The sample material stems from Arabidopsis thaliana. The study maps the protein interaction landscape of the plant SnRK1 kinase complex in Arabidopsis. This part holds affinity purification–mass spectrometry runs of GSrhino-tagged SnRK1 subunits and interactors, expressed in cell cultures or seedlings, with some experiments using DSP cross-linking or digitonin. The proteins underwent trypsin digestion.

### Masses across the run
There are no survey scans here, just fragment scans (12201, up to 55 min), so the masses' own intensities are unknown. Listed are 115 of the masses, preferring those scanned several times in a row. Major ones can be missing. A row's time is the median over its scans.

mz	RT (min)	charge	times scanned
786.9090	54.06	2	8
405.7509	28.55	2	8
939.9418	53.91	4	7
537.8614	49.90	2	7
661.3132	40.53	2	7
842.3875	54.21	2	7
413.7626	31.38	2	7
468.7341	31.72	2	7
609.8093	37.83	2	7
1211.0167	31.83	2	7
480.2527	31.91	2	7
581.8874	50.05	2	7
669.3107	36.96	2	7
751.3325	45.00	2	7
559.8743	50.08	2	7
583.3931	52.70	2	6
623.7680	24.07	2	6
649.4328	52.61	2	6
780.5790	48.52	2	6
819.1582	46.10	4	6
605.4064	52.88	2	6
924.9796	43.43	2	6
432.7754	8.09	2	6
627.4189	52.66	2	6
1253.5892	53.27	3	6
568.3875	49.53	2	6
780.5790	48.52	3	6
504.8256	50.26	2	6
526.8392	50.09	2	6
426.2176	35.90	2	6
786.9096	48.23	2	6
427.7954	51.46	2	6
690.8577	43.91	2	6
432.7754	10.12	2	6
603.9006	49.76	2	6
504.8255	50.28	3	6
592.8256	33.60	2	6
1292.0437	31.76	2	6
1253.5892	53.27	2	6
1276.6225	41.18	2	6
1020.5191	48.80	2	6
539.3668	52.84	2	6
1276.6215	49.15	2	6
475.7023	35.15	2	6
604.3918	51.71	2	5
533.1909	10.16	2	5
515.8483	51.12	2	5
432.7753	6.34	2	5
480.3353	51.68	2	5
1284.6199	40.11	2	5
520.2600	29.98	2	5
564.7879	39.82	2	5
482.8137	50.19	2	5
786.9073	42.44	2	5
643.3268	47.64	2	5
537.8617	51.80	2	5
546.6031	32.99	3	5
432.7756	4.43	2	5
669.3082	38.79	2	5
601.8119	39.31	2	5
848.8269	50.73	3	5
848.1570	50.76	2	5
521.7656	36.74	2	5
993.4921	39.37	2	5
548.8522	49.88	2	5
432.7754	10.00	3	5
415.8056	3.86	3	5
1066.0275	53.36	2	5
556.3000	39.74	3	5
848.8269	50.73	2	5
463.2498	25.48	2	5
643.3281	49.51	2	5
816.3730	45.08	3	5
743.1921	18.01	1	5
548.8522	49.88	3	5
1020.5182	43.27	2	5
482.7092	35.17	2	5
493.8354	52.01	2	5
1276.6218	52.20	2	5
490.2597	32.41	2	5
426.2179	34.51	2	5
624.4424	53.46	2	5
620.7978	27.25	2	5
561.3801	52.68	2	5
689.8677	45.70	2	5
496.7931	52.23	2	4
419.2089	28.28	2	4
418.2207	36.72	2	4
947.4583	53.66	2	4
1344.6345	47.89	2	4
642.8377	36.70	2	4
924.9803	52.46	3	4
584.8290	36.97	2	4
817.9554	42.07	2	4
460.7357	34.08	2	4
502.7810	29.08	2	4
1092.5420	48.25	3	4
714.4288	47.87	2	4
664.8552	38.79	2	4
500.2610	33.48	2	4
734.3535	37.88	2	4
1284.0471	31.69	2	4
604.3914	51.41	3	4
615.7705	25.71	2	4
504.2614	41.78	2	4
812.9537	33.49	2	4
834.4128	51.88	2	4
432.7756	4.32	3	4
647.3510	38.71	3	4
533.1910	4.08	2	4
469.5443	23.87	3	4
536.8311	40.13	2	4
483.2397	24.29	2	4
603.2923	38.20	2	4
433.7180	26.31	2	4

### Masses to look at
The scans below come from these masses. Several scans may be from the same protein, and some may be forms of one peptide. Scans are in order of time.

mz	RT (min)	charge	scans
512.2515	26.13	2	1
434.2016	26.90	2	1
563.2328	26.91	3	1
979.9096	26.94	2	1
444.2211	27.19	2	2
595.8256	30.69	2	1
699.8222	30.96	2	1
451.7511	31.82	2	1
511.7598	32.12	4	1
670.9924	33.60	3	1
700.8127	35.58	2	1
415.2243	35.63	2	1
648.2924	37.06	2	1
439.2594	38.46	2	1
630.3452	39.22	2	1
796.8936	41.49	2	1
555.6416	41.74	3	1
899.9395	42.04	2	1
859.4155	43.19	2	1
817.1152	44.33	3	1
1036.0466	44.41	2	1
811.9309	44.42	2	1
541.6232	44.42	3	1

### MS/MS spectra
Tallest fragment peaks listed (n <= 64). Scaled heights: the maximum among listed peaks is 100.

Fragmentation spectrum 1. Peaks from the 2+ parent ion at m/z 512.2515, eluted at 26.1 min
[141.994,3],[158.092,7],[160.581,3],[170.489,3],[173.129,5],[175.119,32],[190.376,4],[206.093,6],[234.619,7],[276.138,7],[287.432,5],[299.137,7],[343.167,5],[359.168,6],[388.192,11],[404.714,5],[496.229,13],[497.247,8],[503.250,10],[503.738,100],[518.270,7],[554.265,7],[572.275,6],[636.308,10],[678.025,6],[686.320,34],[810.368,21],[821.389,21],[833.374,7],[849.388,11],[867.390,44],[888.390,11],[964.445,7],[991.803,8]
Peak annotations: 175.119: y1 | 636.308: y5 | 810.368: y7 | 867.390: y8 | 388.192: b4 | 572.275: b6 | 686.320: b7 | 849.388: b8 | 158.092: y1-17 | 554.265: b6-18 | 821.389: a8 | 503.250: prec-18^2+ | 503.738: prec-17^2+
Likeliest peptide: RGSSPSNYR
Match confidence: near certain
Protein: Flowering time control protein FCA (C24_LOCUS18204, A0A5S9XUY3)

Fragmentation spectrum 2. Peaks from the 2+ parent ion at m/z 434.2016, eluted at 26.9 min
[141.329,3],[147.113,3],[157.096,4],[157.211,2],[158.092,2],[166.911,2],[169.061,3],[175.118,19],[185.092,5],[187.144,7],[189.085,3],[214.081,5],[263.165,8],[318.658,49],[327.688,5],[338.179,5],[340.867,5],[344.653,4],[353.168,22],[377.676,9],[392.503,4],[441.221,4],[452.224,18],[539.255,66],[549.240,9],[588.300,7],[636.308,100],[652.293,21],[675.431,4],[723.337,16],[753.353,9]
Peak annotations: 175.118: y1 | 338.179: y2 | 452.224: y3 | 539.255: y4 | 636.308: y5 | 318.658: y5^2+ | 723.337: y6 | 158.092: y1-17 | 353.168: y6-18^2+ | 214.081: b3-18 | 157.096: internal SP-28 | 185.092: internal SP
Likeliest peptide: GSSPSNYR
Match confidence: near certain
Protein: Flowering time control protein FCA (C24_LOCUS18204, A0A5S9XUY3)

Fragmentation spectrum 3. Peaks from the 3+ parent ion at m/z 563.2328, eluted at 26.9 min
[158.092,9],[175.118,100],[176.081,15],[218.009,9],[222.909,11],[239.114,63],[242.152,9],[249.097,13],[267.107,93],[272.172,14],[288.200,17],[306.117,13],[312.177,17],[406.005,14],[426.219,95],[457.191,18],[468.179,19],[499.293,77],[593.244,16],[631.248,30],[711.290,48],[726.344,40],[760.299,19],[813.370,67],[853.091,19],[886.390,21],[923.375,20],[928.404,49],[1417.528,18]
Peak annotations: 175.118: y1 | 312.177: y2 | 426.219: y3 | 726.344: y5 | 813.370: y6 | 928.404: y7 | 711.290: y12^2+ | 267.107: b2 | 468.179: b5 | 631.248: b6 | 760.299: b7 | 158.092: y1-17 | 249.097: b2-18 | 239.114: a2
Likeliest peptide: HESGGYEDSYHNHR
Match confidence: near certain
Protein: Flowering time control protein FCA (C24_LOCUS18204, A0A5S9XUY3)

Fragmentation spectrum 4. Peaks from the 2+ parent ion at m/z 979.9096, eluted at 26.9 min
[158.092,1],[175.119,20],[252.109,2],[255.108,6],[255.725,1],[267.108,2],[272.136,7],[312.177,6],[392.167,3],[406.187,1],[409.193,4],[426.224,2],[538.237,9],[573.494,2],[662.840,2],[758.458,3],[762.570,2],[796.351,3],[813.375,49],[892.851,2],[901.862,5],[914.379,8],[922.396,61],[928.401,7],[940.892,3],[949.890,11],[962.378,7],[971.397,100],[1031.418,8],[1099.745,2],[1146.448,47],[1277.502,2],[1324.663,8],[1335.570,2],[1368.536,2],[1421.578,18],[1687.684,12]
Relative to scan 3, the neutral mass is about 271.13 Da heavier. Shared peaks include scan 3's y1, y2, y3, y6 and y7. Shifted by that mass: that scan's b2 to 538.237 (b4 here), b7 to 1031.418 (b9 here).
Peak annotations: 175.119: y1 | 312.177: y2 | 426.224: y3 | 813.375: y6 | 928.401: y7 | 1421.578: y12 | 1687.684: y14 | 922.396: y15^2+ | 272.136: b2 | 409.193: b3 | 538.237: b4 | 1031.418: b9 | 1146.448: b10 | 892.851: b15^2+ | 158.092: y1-17 | 796.351: y6-17 | 255.108: b2-17 | 392.167: b3-17 | 971.397: prec-17^2+ | 252.109: internal HN | 267.108: internal HE
Likeliest peptide: DRHESGGYEDSYHNHR
Match confidence: near certain
Protein: Flowering time control protein FCA (C24_LOCUS18204, A0A5S9XUY3)

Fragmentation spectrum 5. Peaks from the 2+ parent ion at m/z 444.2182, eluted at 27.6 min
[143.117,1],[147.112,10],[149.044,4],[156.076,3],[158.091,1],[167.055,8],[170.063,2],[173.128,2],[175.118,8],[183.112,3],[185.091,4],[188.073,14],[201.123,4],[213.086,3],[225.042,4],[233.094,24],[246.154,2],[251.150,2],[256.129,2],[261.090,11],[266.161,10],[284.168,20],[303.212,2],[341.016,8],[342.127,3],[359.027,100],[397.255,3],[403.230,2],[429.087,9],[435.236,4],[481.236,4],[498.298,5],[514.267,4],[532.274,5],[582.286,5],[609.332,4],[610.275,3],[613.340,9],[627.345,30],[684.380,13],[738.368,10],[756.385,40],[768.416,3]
Peak annotations: 147.112: y1 | 284.168: y2 | 397.255: y3 | 498.298: y4 | 627.345: y5 | 756.385: y6 | 261.090: b2 | 266.161: y2-18 | 609.332: y5-18 | 738.368: y6-18 | 233.094: a2 | 481.236: internal ETLH
Likeliest peptide: MEETLHK
Match confidence: near certain
Protein: Chaperone protein ClpC1, chloroplastic (CLPC1, Q9FI56)

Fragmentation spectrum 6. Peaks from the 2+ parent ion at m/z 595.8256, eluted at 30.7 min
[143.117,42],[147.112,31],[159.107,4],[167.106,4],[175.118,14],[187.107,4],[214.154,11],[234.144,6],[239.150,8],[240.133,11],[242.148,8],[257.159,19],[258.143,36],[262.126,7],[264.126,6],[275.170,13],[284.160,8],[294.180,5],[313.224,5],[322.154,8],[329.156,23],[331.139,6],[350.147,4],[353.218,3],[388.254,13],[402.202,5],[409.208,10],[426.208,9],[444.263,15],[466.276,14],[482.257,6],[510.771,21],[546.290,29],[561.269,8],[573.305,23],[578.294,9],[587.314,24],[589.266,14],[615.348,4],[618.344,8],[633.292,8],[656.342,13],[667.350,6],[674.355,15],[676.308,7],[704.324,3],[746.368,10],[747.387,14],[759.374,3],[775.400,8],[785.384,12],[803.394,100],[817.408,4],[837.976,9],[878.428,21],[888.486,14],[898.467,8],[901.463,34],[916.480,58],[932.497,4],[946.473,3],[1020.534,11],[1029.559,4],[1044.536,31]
Peak annotations: 147.112: y1 | 275.170: y2 | 388.254: y3 | 618.344: y5 | 747.387: y6 | 878.428: y7 | 1020.534: y8 | 510.771: y8^2+ | 546.290: y9^2+ | 313.224: b3 | 444.263: b4 | 573.305: b5 | 674.355: b6 | 803.394: b7 | 402.202: b7^2+ | 916.480: b8 | 1044.536: b9 | 257.159: y2-18 | 258.143: y2-17 | 656.342: b6-18 | 785.384: b7-18 | 898.467: b8-18 | 143.117: a2 | 775.400: a7 | 888.486: a8 | 587.314: prec-17^2+ | 214.154: internal AK[Methyl] | 242.148: internal LQ
Likeliest peptide: VAK[Methyl]METELQK
Match confidence: very likely
Protein: Protein FLX-like 2 (FLXL2, Q84TD8)

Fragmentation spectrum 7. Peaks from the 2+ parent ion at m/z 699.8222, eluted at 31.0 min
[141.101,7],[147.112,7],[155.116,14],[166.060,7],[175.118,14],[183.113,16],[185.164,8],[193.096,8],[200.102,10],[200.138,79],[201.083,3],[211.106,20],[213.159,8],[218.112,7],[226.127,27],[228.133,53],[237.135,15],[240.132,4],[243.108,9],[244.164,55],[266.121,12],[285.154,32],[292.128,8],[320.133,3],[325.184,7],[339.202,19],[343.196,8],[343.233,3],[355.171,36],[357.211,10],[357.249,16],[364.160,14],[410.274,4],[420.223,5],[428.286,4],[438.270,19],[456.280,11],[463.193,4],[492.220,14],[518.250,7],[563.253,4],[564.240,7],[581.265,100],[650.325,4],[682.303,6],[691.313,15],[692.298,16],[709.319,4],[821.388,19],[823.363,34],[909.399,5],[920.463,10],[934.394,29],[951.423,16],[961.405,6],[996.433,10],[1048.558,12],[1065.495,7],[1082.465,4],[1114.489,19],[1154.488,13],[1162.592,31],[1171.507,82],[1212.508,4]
Peak annotations: 218.112: y2 | 355.171: y3 | 581.265: y5 | 709.319: y6 | 823.363: y7 | 951.423: y8 | 1114.489: y9 | 1171.507: y10 | 228.133: b2 | 285.154: b3 | 200.102: y2-18 | 201.083: y2-17 | 563.253: y5-18 | 564.240: y5-17 | 692.298: y6-17 | 934.394: y8-17 | 1154.488: y10-17 | 211.106: b2-17 | 200.138: a2 | 691.313: prec-17^2+ | 243.108: internal QN | 266.121: internal HQ | 292.128: internal YQ | 364.160: internal PEH | 463.193: internal GYQN | 492.220: internal QPEH
Likeliest peptide: NLGYQNQPEHQA
Match confidence: near certain
Protein: Protein transport protein SEC23 B (SEC23B, Q8H0S3)

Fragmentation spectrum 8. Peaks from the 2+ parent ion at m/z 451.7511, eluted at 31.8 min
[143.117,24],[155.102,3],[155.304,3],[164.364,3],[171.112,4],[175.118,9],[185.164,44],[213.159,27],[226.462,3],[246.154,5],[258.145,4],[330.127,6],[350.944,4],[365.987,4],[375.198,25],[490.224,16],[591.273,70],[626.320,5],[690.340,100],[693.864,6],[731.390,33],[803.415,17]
Peak annotations: 175.118: y1 | 246.154: y2 | 375.198: y3 | 490.224: y4 | 591.273: y5 | 690.340: y6 | 803.415: y7 | 213.159: b2 | 185.164: a2
Likeliest peptide: VLVTDEAR
Match confidence: near certain
Protein: ATP synthase subunit d, mitochondrial (At3g52300, Q9FT52)

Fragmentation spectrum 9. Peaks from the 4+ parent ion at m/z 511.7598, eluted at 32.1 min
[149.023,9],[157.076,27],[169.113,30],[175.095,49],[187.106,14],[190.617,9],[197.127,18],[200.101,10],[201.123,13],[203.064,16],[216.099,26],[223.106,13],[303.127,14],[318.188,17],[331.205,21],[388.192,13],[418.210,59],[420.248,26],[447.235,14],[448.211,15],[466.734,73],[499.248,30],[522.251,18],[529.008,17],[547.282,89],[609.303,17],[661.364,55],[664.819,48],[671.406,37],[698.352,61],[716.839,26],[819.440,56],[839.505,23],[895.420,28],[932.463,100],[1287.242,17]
Peak annotations: 698.352: y6 | 418.210: y7^2+ | 932.463: y8 | 466.734: y8^2+ | 609.303: y11^2+ | 716.839: y13^2+ | 216.099: b2 | 303.127: b3 | 499.248: b5 | 522.251: y9-18^2+ | 664.819: y12-17^2+ | 197.127: internal PV | 201.123: internal IS
Likeliest peptide: TNSPVISQGVEPHGTHVER
Match confidence: very likely
Protein: T23J18.15 (Q9LPY6)

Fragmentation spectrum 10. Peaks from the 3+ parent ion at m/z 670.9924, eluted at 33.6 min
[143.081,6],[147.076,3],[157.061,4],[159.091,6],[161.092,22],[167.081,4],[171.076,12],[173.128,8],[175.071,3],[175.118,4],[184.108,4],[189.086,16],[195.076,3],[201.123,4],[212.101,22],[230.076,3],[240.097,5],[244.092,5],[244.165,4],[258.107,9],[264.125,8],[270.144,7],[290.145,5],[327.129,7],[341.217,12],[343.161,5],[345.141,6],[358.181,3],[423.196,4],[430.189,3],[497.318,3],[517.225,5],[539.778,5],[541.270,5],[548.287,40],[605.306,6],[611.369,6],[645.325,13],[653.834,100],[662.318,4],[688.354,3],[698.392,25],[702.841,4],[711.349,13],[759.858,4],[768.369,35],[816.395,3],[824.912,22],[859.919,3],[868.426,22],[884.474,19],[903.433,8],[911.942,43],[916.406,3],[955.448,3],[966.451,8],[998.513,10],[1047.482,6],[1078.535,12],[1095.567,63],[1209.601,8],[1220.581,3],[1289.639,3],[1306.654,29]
Peak annotations: none made
Likeliest peptide: unknown

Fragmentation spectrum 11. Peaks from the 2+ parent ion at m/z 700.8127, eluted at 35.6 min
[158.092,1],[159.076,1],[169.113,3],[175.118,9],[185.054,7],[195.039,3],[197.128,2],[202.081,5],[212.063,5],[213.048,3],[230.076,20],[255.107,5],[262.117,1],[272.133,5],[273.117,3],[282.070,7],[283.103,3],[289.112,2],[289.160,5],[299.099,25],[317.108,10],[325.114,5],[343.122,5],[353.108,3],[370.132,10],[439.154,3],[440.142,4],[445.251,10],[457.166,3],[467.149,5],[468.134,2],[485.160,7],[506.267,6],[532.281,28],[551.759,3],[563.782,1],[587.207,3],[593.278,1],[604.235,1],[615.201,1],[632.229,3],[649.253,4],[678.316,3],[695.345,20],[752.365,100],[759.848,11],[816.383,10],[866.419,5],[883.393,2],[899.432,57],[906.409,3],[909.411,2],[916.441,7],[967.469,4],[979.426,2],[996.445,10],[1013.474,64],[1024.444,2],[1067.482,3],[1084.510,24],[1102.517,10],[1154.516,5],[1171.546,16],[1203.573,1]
Peak annotations: 175.118: y1 | 289.160: y2 | 445.251: y4 | 532.281: y5 | 695.345: y6 | 752.365: y7 | 899.432: y8 | 1013.474: y9 | 1084.510: y10 | 1171.546: y11 | 230.076: b2 | 317.108: b3 | 649.253: b6 | 158.092: y1-17 | 272.133: y2-17 | 678.316: y6-17 | 996.445: y9-17 | 1067.482: y10-17 | 1154.516: y11-17 | 212.063: b2-18 | 213.048: b2-17 | 299.099: b3-18 | 370.132: b4-18 | 485.160: b5-17 | 632.229: b6-17 | 202.081: a2 | 289.112: a3 | 159.076: internal SA | 255.107: internal NSA-18 | 262.117: internal NF | 273.117: internal NSA
Likeliest peptide: DNSANFGYSGVNR
Match confidence: near certain
Protein: Protein transport protein SEC23 B (SEC23B, Q8H0S3)

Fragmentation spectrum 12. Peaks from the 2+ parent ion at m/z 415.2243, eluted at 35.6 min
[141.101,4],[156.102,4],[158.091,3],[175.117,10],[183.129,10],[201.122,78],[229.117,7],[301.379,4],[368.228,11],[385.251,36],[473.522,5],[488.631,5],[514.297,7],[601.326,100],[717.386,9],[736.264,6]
Peak annotations: 175.117: y1 | 385.251: y3 | 514.297: y4 | 601.326: y5 | 229.117: b2 | 158.091: y1-17 | 368.228: y3-17 | 201.122: a2
Likeliest peptide: DLSEPLR
Match confidence: likely
Protein: Protein transport protein SEC23 B (SEC23B, Q8H0S3), if the peptide is right

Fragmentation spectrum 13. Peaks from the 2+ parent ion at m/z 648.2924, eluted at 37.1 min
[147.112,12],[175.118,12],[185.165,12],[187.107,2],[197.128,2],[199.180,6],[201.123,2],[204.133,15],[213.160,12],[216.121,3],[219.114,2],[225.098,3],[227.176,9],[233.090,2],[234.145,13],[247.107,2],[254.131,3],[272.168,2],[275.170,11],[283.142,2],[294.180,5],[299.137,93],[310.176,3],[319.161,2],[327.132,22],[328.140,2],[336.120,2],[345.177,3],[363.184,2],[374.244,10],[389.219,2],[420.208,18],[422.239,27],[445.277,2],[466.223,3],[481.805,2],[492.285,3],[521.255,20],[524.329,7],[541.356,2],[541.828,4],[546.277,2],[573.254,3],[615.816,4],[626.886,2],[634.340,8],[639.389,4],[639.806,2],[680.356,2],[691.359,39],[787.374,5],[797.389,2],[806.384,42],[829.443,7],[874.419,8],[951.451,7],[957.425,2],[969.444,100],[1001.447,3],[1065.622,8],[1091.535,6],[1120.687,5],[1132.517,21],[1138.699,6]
Peak annotations: 147.112: y1 | 234.145: y2 | 363.184: y3 | 420.208: y4 | 521.255: y5 | 634.340: y6 | 691.359: y7 | 806.384: y8 | 969.444: y9 | 1132.517: y10 | 327.132: b2 | 345.177: y3-18 | 951.451: y9-18 | 299.137: a2 | 336.120: internal YN[Deamidated]G
Likeliest peptide: YYYN[Deamidated]GLTGESK
Match confidence: near certain
Protein: Flowering time control protein FCA (C24_LOCUS18204, A0A5S9XUY3)

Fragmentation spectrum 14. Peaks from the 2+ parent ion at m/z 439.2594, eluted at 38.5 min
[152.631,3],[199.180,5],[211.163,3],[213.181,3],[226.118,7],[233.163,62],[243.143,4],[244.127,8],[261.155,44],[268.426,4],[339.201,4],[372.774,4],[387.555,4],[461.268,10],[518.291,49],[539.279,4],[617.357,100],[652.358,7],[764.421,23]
Peak annotations: 461.268: y4 | 518.291: y5 | 764.421: y7 | 261.155: b2 | 617.357: b6 | 244.127: y2-17 | 243.143: b2-18 | 233.163: a2
Likeliest peptide: LFVGSLNK
Match confidence: near certain
Protein: Flowering time control protein FCA (C24_LOCUS18204, A0A5S9XUY3)

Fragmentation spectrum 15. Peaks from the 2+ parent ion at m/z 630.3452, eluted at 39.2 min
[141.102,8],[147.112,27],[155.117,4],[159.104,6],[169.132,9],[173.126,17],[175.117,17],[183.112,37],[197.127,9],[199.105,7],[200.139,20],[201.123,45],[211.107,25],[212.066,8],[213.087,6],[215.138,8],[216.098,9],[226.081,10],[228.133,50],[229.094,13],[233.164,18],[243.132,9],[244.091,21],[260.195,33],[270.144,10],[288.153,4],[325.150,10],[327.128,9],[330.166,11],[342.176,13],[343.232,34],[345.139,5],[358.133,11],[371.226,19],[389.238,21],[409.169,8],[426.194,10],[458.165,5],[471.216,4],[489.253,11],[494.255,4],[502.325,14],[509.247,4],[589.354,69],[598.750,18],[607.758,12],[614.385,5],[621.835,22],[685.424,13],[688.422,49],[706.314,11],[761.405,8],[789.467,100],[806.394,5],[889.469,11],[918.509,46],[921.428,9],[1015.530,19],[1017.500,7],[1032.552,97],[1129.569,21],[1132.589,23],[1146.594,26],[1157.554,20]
Peak annotations: 147.112: y1 | 260.195: y2 | 389.238: y3 | 502.325: y4 | 589.354: y5 | 688.422: y6 | 789.467: y7 | 918.509: y8 | 1032.552: y9 | 1146.594: y10 | 228.133: b2 | 342.176: b3 | 471.216: b4 | 371.226: y3-18 | 1015.530: y9-17 | 1129.569: y10-17 | 211.107: b2-17 | 325.150: b3-17 | 200.139: a2 | 621.835: prec-17^2+ | 173.126: internal TV-28 | 183.112: internal TV-18 | 201.123: internal TV | 215.138: internal IE-28 | 216.098: internal NE-28 | 226.081: internal NE-18 | 229.094: internal NN | 243.132: internal IE | 244.091: internal NE | 270.144: internal TVS-18 | 288.153: internal TVS | 327.128: internal NET-18 | 330.166: internal ETV | 345.139: internal NET | 358.133: internal NNE
Likeliest peptide: LNNETVSIELK
Match confidence: near certain
Protein: Small nuclear ribonucleoprotein SmD1a (SMD1A, Q9SSF1) (or a close relative)

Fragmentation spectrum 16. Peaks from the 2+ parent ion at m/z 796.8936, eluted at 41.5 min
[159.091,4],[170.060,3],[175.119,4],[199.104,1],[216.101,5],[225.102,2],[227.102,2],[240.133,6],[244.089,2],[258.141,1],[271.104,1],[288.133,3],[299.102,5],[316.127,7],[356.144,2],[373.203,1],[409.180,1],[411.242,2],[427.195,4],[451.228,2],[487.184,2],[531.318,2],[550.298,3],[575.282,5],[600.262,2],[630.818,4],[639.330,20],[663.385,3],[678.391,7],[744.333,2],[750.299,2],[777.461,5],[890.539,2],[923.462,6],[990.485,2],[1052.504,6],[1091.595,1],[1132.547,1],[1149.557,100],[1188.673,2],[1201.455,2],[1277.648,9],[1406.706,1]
Peak annotations: 175.119: y1 | 451.228: y3 | 550.298: y4 | 663.385: y5 | 923.462: y7 | 1052.504: y8 | 1149.557: y9 | 575.282: y9^2+ | 1277.648: y10 | 639.330: y10^2+ | 1406.706: y11 | 316.127: b2 | 630.818: y10-17^2+ | 427.195: b3-17 | 288.133: a2 | 227.102: internal PE | 356.144: internal PEE | 487.184: internal PEEM | 159.091: Imm-W
Likeliest peptide: WEKPEEMIVFER
Match confidence: near certain
Protein: Flowering time control protein FCA (C24_LOCUS18204, A0A5S9XUY3)

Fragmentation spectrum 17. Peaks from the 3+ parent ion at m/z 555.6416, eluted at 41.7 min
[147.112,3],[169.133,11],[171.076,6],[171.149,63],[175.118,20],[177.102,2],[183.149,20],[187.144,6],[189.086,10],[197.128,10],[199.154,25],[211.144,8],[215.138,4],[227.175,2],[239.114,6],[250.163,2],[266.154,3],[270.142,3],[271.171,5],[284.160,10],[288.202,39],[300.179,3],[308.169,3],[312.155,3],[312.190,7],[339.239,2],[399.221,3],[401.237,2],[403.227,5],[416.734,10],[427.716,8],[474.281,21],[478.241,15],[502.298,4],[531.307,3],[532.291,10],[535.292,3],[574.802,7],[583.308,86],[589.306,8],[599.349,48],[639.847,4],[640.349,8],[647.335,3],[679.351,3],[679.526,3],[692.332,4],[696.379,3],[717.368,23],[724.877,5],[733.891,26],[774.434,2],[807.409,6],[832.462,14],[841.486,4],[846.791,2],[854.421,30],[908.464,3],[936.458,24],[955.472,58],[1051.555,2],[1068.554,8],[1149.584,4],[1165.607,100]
Peak annotations: 175.118: y1 | 288.202: y2 | 474.281: y3 | 589.306: y4 | 717.368: y5 | 854.421: y6 | 427.716: y6^2+ | 955.472: y7 | 478.241: y7^2+ | 1068.554: y8 | 1165.607: y9 | 583.308: y9^2+ | 639.847: y10^2+ | 733.891: y12^2+ | 724.877: y12-18^2+ | 171.149: a2 | 171.076: internal ST-18 | 183.149: internal LP-28 | 187.144: internal TL-28 | 189.086: internal ST | 197.128: internal TL-18 | 211.144: internal LP | 215.138: internal TL | 239.114: internal TH | 312.190: internal TLP | 399.221: internal STLP | 401.237: internal VSTL | 692.332: internal PITHQD
Likeliest peptide: VVSTLPITHQDWLR
Match confidence: near certain

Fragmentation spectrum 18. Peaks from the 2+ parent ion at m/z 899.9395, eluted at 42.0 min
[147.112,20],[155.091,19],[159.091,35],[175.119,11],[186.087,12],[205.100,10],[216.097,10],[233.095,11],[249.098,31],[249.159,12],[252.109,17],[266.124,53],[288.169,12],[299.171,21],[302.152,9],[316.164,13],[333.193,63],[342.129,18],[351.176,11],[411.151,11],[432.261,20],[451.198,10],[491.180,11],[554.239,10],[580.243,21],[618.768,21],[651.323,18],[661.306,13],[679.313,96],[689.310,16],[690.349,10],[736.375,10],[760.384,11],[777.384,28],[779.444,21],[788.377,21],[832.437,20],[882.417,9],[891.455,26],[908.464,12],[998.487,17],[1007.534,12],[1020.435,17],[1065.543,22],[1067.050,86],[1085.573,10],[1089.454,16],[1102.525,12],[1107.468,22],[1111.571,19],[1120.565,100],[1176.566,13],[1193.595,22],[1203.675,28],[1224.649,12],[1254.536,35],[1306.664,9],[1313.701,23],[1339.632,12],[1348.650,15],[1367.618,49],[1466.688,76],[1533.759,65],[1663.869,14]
Peak annotations: 147.112: y1 | 333.193: y2 | 432.261: y3 | 779.444: y6 | 1120.565: y9 | 1533.759: y13 | 266.124: b2 | 451.198: b4 | 580.243: b5 | 679.313: b6 | 1020.435: b9 | 1107.468: b10 | 554.239: b10^2+ | 1254.536: b11 | 1367.618: b12 | 1466.688: b13 | 316.164: y2-17 | 249.098: b2-17 | 661.306: b6-18 | 1089.454: b10-18 | 618.768: b11-18^2+ | 651.323: a6 | 1339.632: a12 | 186.087: internal QG | 342.129: internal PED | 689.310: internal PEDSFL | 159.091: Imm-W
Likeliest peptide: HQGQEVPEDSFLVWK
Match confidence: near certain

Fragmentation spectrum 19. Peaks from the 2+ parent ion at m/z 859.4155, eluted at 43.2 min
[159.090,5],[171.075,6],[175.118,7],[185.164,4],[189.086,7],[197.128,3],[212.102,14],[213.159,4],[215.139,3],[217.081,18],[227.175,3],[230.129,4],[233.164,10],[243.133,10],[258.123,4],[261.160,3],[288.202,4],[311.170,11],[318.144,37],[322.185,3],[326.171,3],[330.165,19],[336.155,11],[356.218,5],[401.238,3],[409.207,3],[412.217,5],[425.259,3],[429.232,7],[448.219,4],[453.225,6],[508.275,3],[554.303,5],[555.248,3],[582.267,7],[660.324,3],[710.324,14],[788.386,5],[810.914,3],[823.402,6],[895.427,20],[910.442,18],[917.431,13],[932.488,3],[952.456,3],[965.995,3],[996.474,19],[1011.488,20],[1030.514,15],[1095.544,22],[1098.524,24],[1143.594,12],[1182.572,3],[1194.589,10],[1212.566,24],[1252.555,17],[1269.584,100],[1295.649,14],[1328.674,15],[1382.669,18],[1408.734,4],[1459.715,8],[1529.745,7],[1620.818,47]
Peak annotations: 175.118: y1 | 322.185: y2 | 453.225: y3 | 582.267: y4 | 710.324: y5 | 823.402: y6 | 910.442: y7 | 1011.488: y8 | 1098.524: y9 | 1212.566: y10 | 1269.584: y11 | 1382.669: y12 | 1529.745: y13 | 189.086: b2 | 336.155: b3 | 1252.555: y11-17 | 171.075: b2-18 | 318.144: b3-18 | 233.164: internal FI-28 | 261.160: internal FI
Likeliest peptide: STFIGNSTSIQEMFR
Match confidence: near certain
Protein: Tubulin beta-4 chain (TUBB4, P24636) (or a close relative)

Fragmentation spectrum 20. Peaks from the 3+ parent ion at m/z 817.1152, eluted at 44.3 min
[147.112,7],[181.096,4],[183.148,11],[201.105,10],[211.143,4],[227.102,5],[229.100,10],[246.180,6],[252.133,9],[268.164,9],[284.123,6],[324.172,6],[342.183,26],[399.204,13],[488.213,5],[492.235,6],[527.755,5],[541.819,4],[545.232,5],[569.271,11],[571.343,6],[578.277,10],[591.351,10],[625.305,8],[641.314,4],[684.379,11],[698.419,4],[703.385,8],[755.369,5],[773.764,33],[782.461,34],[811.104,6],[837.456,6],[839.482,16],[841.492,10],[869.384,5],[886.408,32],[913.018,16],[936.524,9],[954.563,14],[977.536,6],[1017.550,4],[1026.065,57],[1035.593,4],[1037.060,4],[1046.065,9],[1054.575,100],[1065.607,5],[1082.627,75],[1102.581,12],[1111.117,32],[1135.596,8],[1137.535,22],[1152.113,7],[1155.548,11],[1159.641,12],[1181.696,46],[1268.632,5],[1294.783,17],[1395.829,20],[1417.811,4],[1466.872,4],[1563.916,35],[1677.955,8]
Peak annotations: 147.112: y1 | 246.180: y2 | 571.343: y5 | 841.492: y7 | 954.563: y8 | 1082.627: y10 | 541.819: y10^2+ | 1181.696: y11 | 591.351: y11^2+ | 1294.783: y12 | 1395.829: y13 | 698.419: y13^2+ | 1466.872: y14 | 1563.916: y15 | 782.461: y15^2+ | 1677.955: y16 | 839.482: y16^2+ | 913.018: y17^2+ | 977.536: y18^2+ | 1026.065: y19^2+ | 1054.575: y20^2+ | 703.385: y20^3+ | 1111.117: y21^2+ | 1159.641: y22^2+ | 229.100: b2 | 342.183: b3 | 399.204: b4 | 625.305: b6 | 886.408: b8 | 1155.548: b11 | 1268.632: b12 | 1102.581: b21^2+ | 1152.113: b22^2+ | 1065.607: y10-17 | 1017.550: y19-17^2+ | 1046.065: y20-17^2+ | 324.172: b3-18 | 869.384: b8-17 | 1137.535: b11-18 | 201.105: a2 | 811.104: prec-18^3+ | 183.148: internal PI-28 | 211.143: internal PI | 227.102: internal PE | 268.164: internal PIG | 284.123: internal GPE | 488.213: internal PEFN
Likeliest peptide: MPIGPEFNPATIVGALNRPEVVK
Match confidence: near certain
Protein: Poly [ADP-ribose] polymerase (AT9943_LOCUS14638, A0A7G2EWU6)

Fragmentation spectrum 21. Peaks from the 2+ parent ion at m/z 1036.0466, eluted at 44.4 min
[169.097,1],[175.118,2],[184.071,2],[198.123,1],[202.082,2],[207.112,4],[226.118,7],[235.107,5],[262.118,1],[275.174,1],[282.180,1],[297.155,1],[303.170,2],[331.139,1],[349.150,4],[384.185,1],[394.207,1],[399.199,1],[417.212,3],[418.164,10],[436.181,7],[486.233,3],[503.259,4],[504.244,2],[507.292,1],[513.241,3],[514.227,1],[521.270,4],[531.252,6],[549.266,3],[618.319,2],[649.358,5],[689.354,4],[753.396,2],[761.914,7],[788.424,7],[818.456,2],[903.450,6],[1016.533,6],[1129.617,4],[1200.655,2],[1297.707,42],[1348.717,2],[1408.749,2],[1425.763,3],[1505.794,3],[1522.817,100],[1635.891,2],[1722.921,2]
Peak annotations: 175.118: y1 | 618.319: y6 | 689.354: y7 | 788.424: y8 | 903.450: y9 | 1016.533: y10 | 1129.617: y11 | 1200.655: y12 | 1297.707: y13 | 649.358: y13^2+ | 1425.763: y14 | 1522.817: y15 | 761.914: y15^2+ | 1635.891: y16 | 818.456: y16^2+ | 1722.921: y17 | 235.107: b2 | 349.150: b3 | 436.181: b4 | 549.266: b5 | 1408.749: y14-17 | 1505.794: y15-17 | 753.396: y15-17^2+ | 331.139: b3-18 | 531.252: b5-18 | 207.112: a2 | 521.270: a5 | 169.097: internal PA | 184.071: internal NS-18 | 198.123: internal PQ-28 | 202.082: internal NS | 226.118: internal PQ | 262.118: internal FN | 282.180: internal PAL | 297.155: internal QPA | 394.207: internal PQPA | 507.292: internal PQPAL
Likeliest peptide: SFNSLPQPALLDVASIGADR
Match confidence: near certain
Protein: Protein transport protein SEC23 B (SEC23B, Q8H0S3)

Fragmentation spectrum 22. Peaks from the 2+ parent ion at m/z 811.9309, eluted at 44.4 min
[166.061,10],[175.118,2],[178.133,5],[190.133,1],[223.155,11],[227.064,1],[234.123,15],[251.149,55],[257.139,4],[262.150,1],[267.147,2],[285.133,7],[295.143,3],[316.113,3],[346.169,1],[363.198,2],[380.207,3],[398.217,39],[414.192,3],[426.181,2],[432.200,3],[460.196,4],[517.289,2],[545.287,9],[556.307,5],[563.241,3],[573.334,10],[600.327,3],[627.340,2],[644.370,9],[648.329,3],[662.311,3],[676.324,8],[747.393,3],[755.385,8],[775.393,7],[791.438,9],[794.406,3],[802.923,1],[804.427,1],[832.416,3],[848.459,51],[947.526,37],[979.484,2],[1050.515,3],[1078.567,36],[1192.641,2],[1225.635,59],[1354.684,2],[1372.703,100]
Peak annotations: 175.118: y1 | 262.150: y2 | 363.198: y3 | 573.334: y5 | 644.370: y6 | 791.438: y7 | 848.459: y8 | 947.526: y9 | 1078.567: y10 | 1225.635: y11 | 1372.703: y12 | 755.385: y13^2+ | 251.149: b2 | 398.217: b3 | 545.287: b4 | 676.324: b5 | 775.393: b6 | 832.416: b7 | 979.484: b8 | 1050.515: b9 | 346.169: y3-17 | 556.307: y5-17 | 627.340: y6-17 | 1354.684: y12-18 | 380.207: b3-18 | 223.155: a2 | 517.289: a4 | 648.329: a5 | 802.923: prec-18^2+ | 257.139: internal HF-28 | 267.147: internal FF-28 | 285.133: internal HF | 295.143: internal FF | 426.181: internal FFM | 432.200: internal HFF | 563.241: internal HFFM
Likeliest peptide: LHFFMVGFAPLTSR
Match confidence: near certain
Protein: Tubulin beta-4 chain (TUBB4, P24636) (or a close relative)

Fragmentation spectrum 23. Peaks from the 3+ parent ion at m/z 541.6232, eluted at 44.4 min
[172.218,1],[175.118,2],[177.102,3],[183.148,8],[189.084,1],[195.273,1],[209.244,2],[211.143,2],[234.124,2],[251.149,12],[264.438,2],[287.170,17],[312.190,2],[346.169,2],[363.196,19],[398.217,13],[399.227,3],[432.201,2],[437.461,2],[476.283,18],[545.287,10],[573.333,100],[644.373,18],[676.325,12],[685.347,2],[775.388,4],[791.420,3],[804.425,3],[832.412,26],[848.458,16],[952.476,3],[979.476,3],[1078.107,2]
The same neutral mass as scan 22, at another charge and at about the same time. Shared peaks include scan 22's b6, b7, b8, y1, y3, y5, y6 and y8.
Peak annotations: 175.118: y1 | 363.196: y3 | 476.283: y4 | 573.333: y5 | 287.170: y5^2+ | 644.373: y6 | 848.458: y8 | 251.149: b2 | 398.217: b3 | 545.287: b4 | 676.325: b5 | 775.388: b6 | 832.412: b7 | 979.476: b8 | 346.169: y3-17 | 183.148: internal PL-28 | 189.084: internal TS | 211.143: internal PL | 312.190: internal PLT | 432.201: internal HFF
Likeliest peptide: LHFFMVGFAPLTSR
Match confidence: near certain
Protein: Tubulin beta-4 chain (TUBB4, P24636) (or a close relative)

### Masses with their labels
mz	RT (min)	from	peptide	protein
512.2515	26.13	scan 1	RGSSPSNYR	Flowering time control protein FCA (A0A5S9XUY3)
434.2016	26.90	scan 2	GSSPSNYR	Flowering time control protein FCA (A0A5S9XUY3)
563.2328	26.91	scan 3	HESGGYEDSYHNHR	Flowering time control protein FCA (A0A5S9XUY3)
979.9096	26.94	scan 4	DRHESGGYEDSYHNHR	Flowering time control protein FCA (A0A5S9XUY3)
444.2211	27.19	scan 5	MEETLHK	CLPC1
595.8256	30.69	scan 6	VAK[Methyl]METELQK	FLXL2
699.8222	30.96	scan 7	NLGYQNQPEHQA	SEC23B
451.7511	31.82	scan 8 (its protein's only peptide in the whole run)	VLVTDEAR	At3g52300 (rests on one peptide)
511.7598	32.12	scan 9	TNSPVISQGVEPHGTHVER	T23J18.15 (Q9LPY6)
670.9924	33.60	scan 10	unknown	-
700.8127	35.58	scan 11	DNSANFGYSGVNR	SEC23B
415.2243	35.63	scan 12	DLSEPLR (uncertain)	SEC23B, if the peptide is right
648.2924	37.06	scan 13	YYYN[Deamidated]GLTGESK	Flowering time control protein FCA (A0A5S9XUY3)
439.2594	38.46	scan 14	LFVGSLNK	Flowering time control protein FCA (A0A5S9XUY3)
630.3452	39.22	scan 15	LNNETVSIELK	SMD1A (or a close relative)
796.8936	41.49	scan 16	WEKPEEMIVFER	Flowering time control protein FCA (A0A5S9XUY3)
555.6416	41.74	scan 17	VVSTLPITHQDWLR	-
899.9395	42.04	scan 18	HQGQEVPEDSFLVWK	-
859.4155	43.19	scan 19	STFIGNSTSIQEMFR	TUBB4 (or a close relative)
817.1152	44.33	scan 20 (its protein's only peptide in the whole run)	MPIGPEFNPATIVGALNRPEVVK	Poly [ADP-ribose] polymerase (A0A7G2EWU6) (rests on one peptide)
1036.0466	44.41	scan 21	SFNSLPQPALLDVASIGADR	SEC23B
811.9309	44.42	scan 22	LHFFMVGFAPLTSR	TUBB4 (or a close relative)
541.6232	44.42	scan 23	LHFFMVGFAPLTSR	TUBB4 (or a close relative)

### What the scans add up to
- Scans 1, 2, 3, 4, 13, 14 and 16: 7 peptides of Flowering time control protein FCA (C24_LOCUS18204, A0A5S9XUY3). These scans cover residues 42-57, 85-93, 339-346 and 734-756 of its 873 residues.
- Scans 7, 11 and 21: 3 peptides of Protein transport protein SEC23 B (SEC23B, Q8H0S3). These scans cover residues 236-248, 648-667 and 690-701 of its 783 residues. Scan 12 may belong here too.
- Scans 19, 22 and 23: 2 peptides of Tubulin beta-4 chain (TUBB4, P24636). These scans cover residues 263-276 and 365-379 of its 444 residues. Each could also come from a close relative.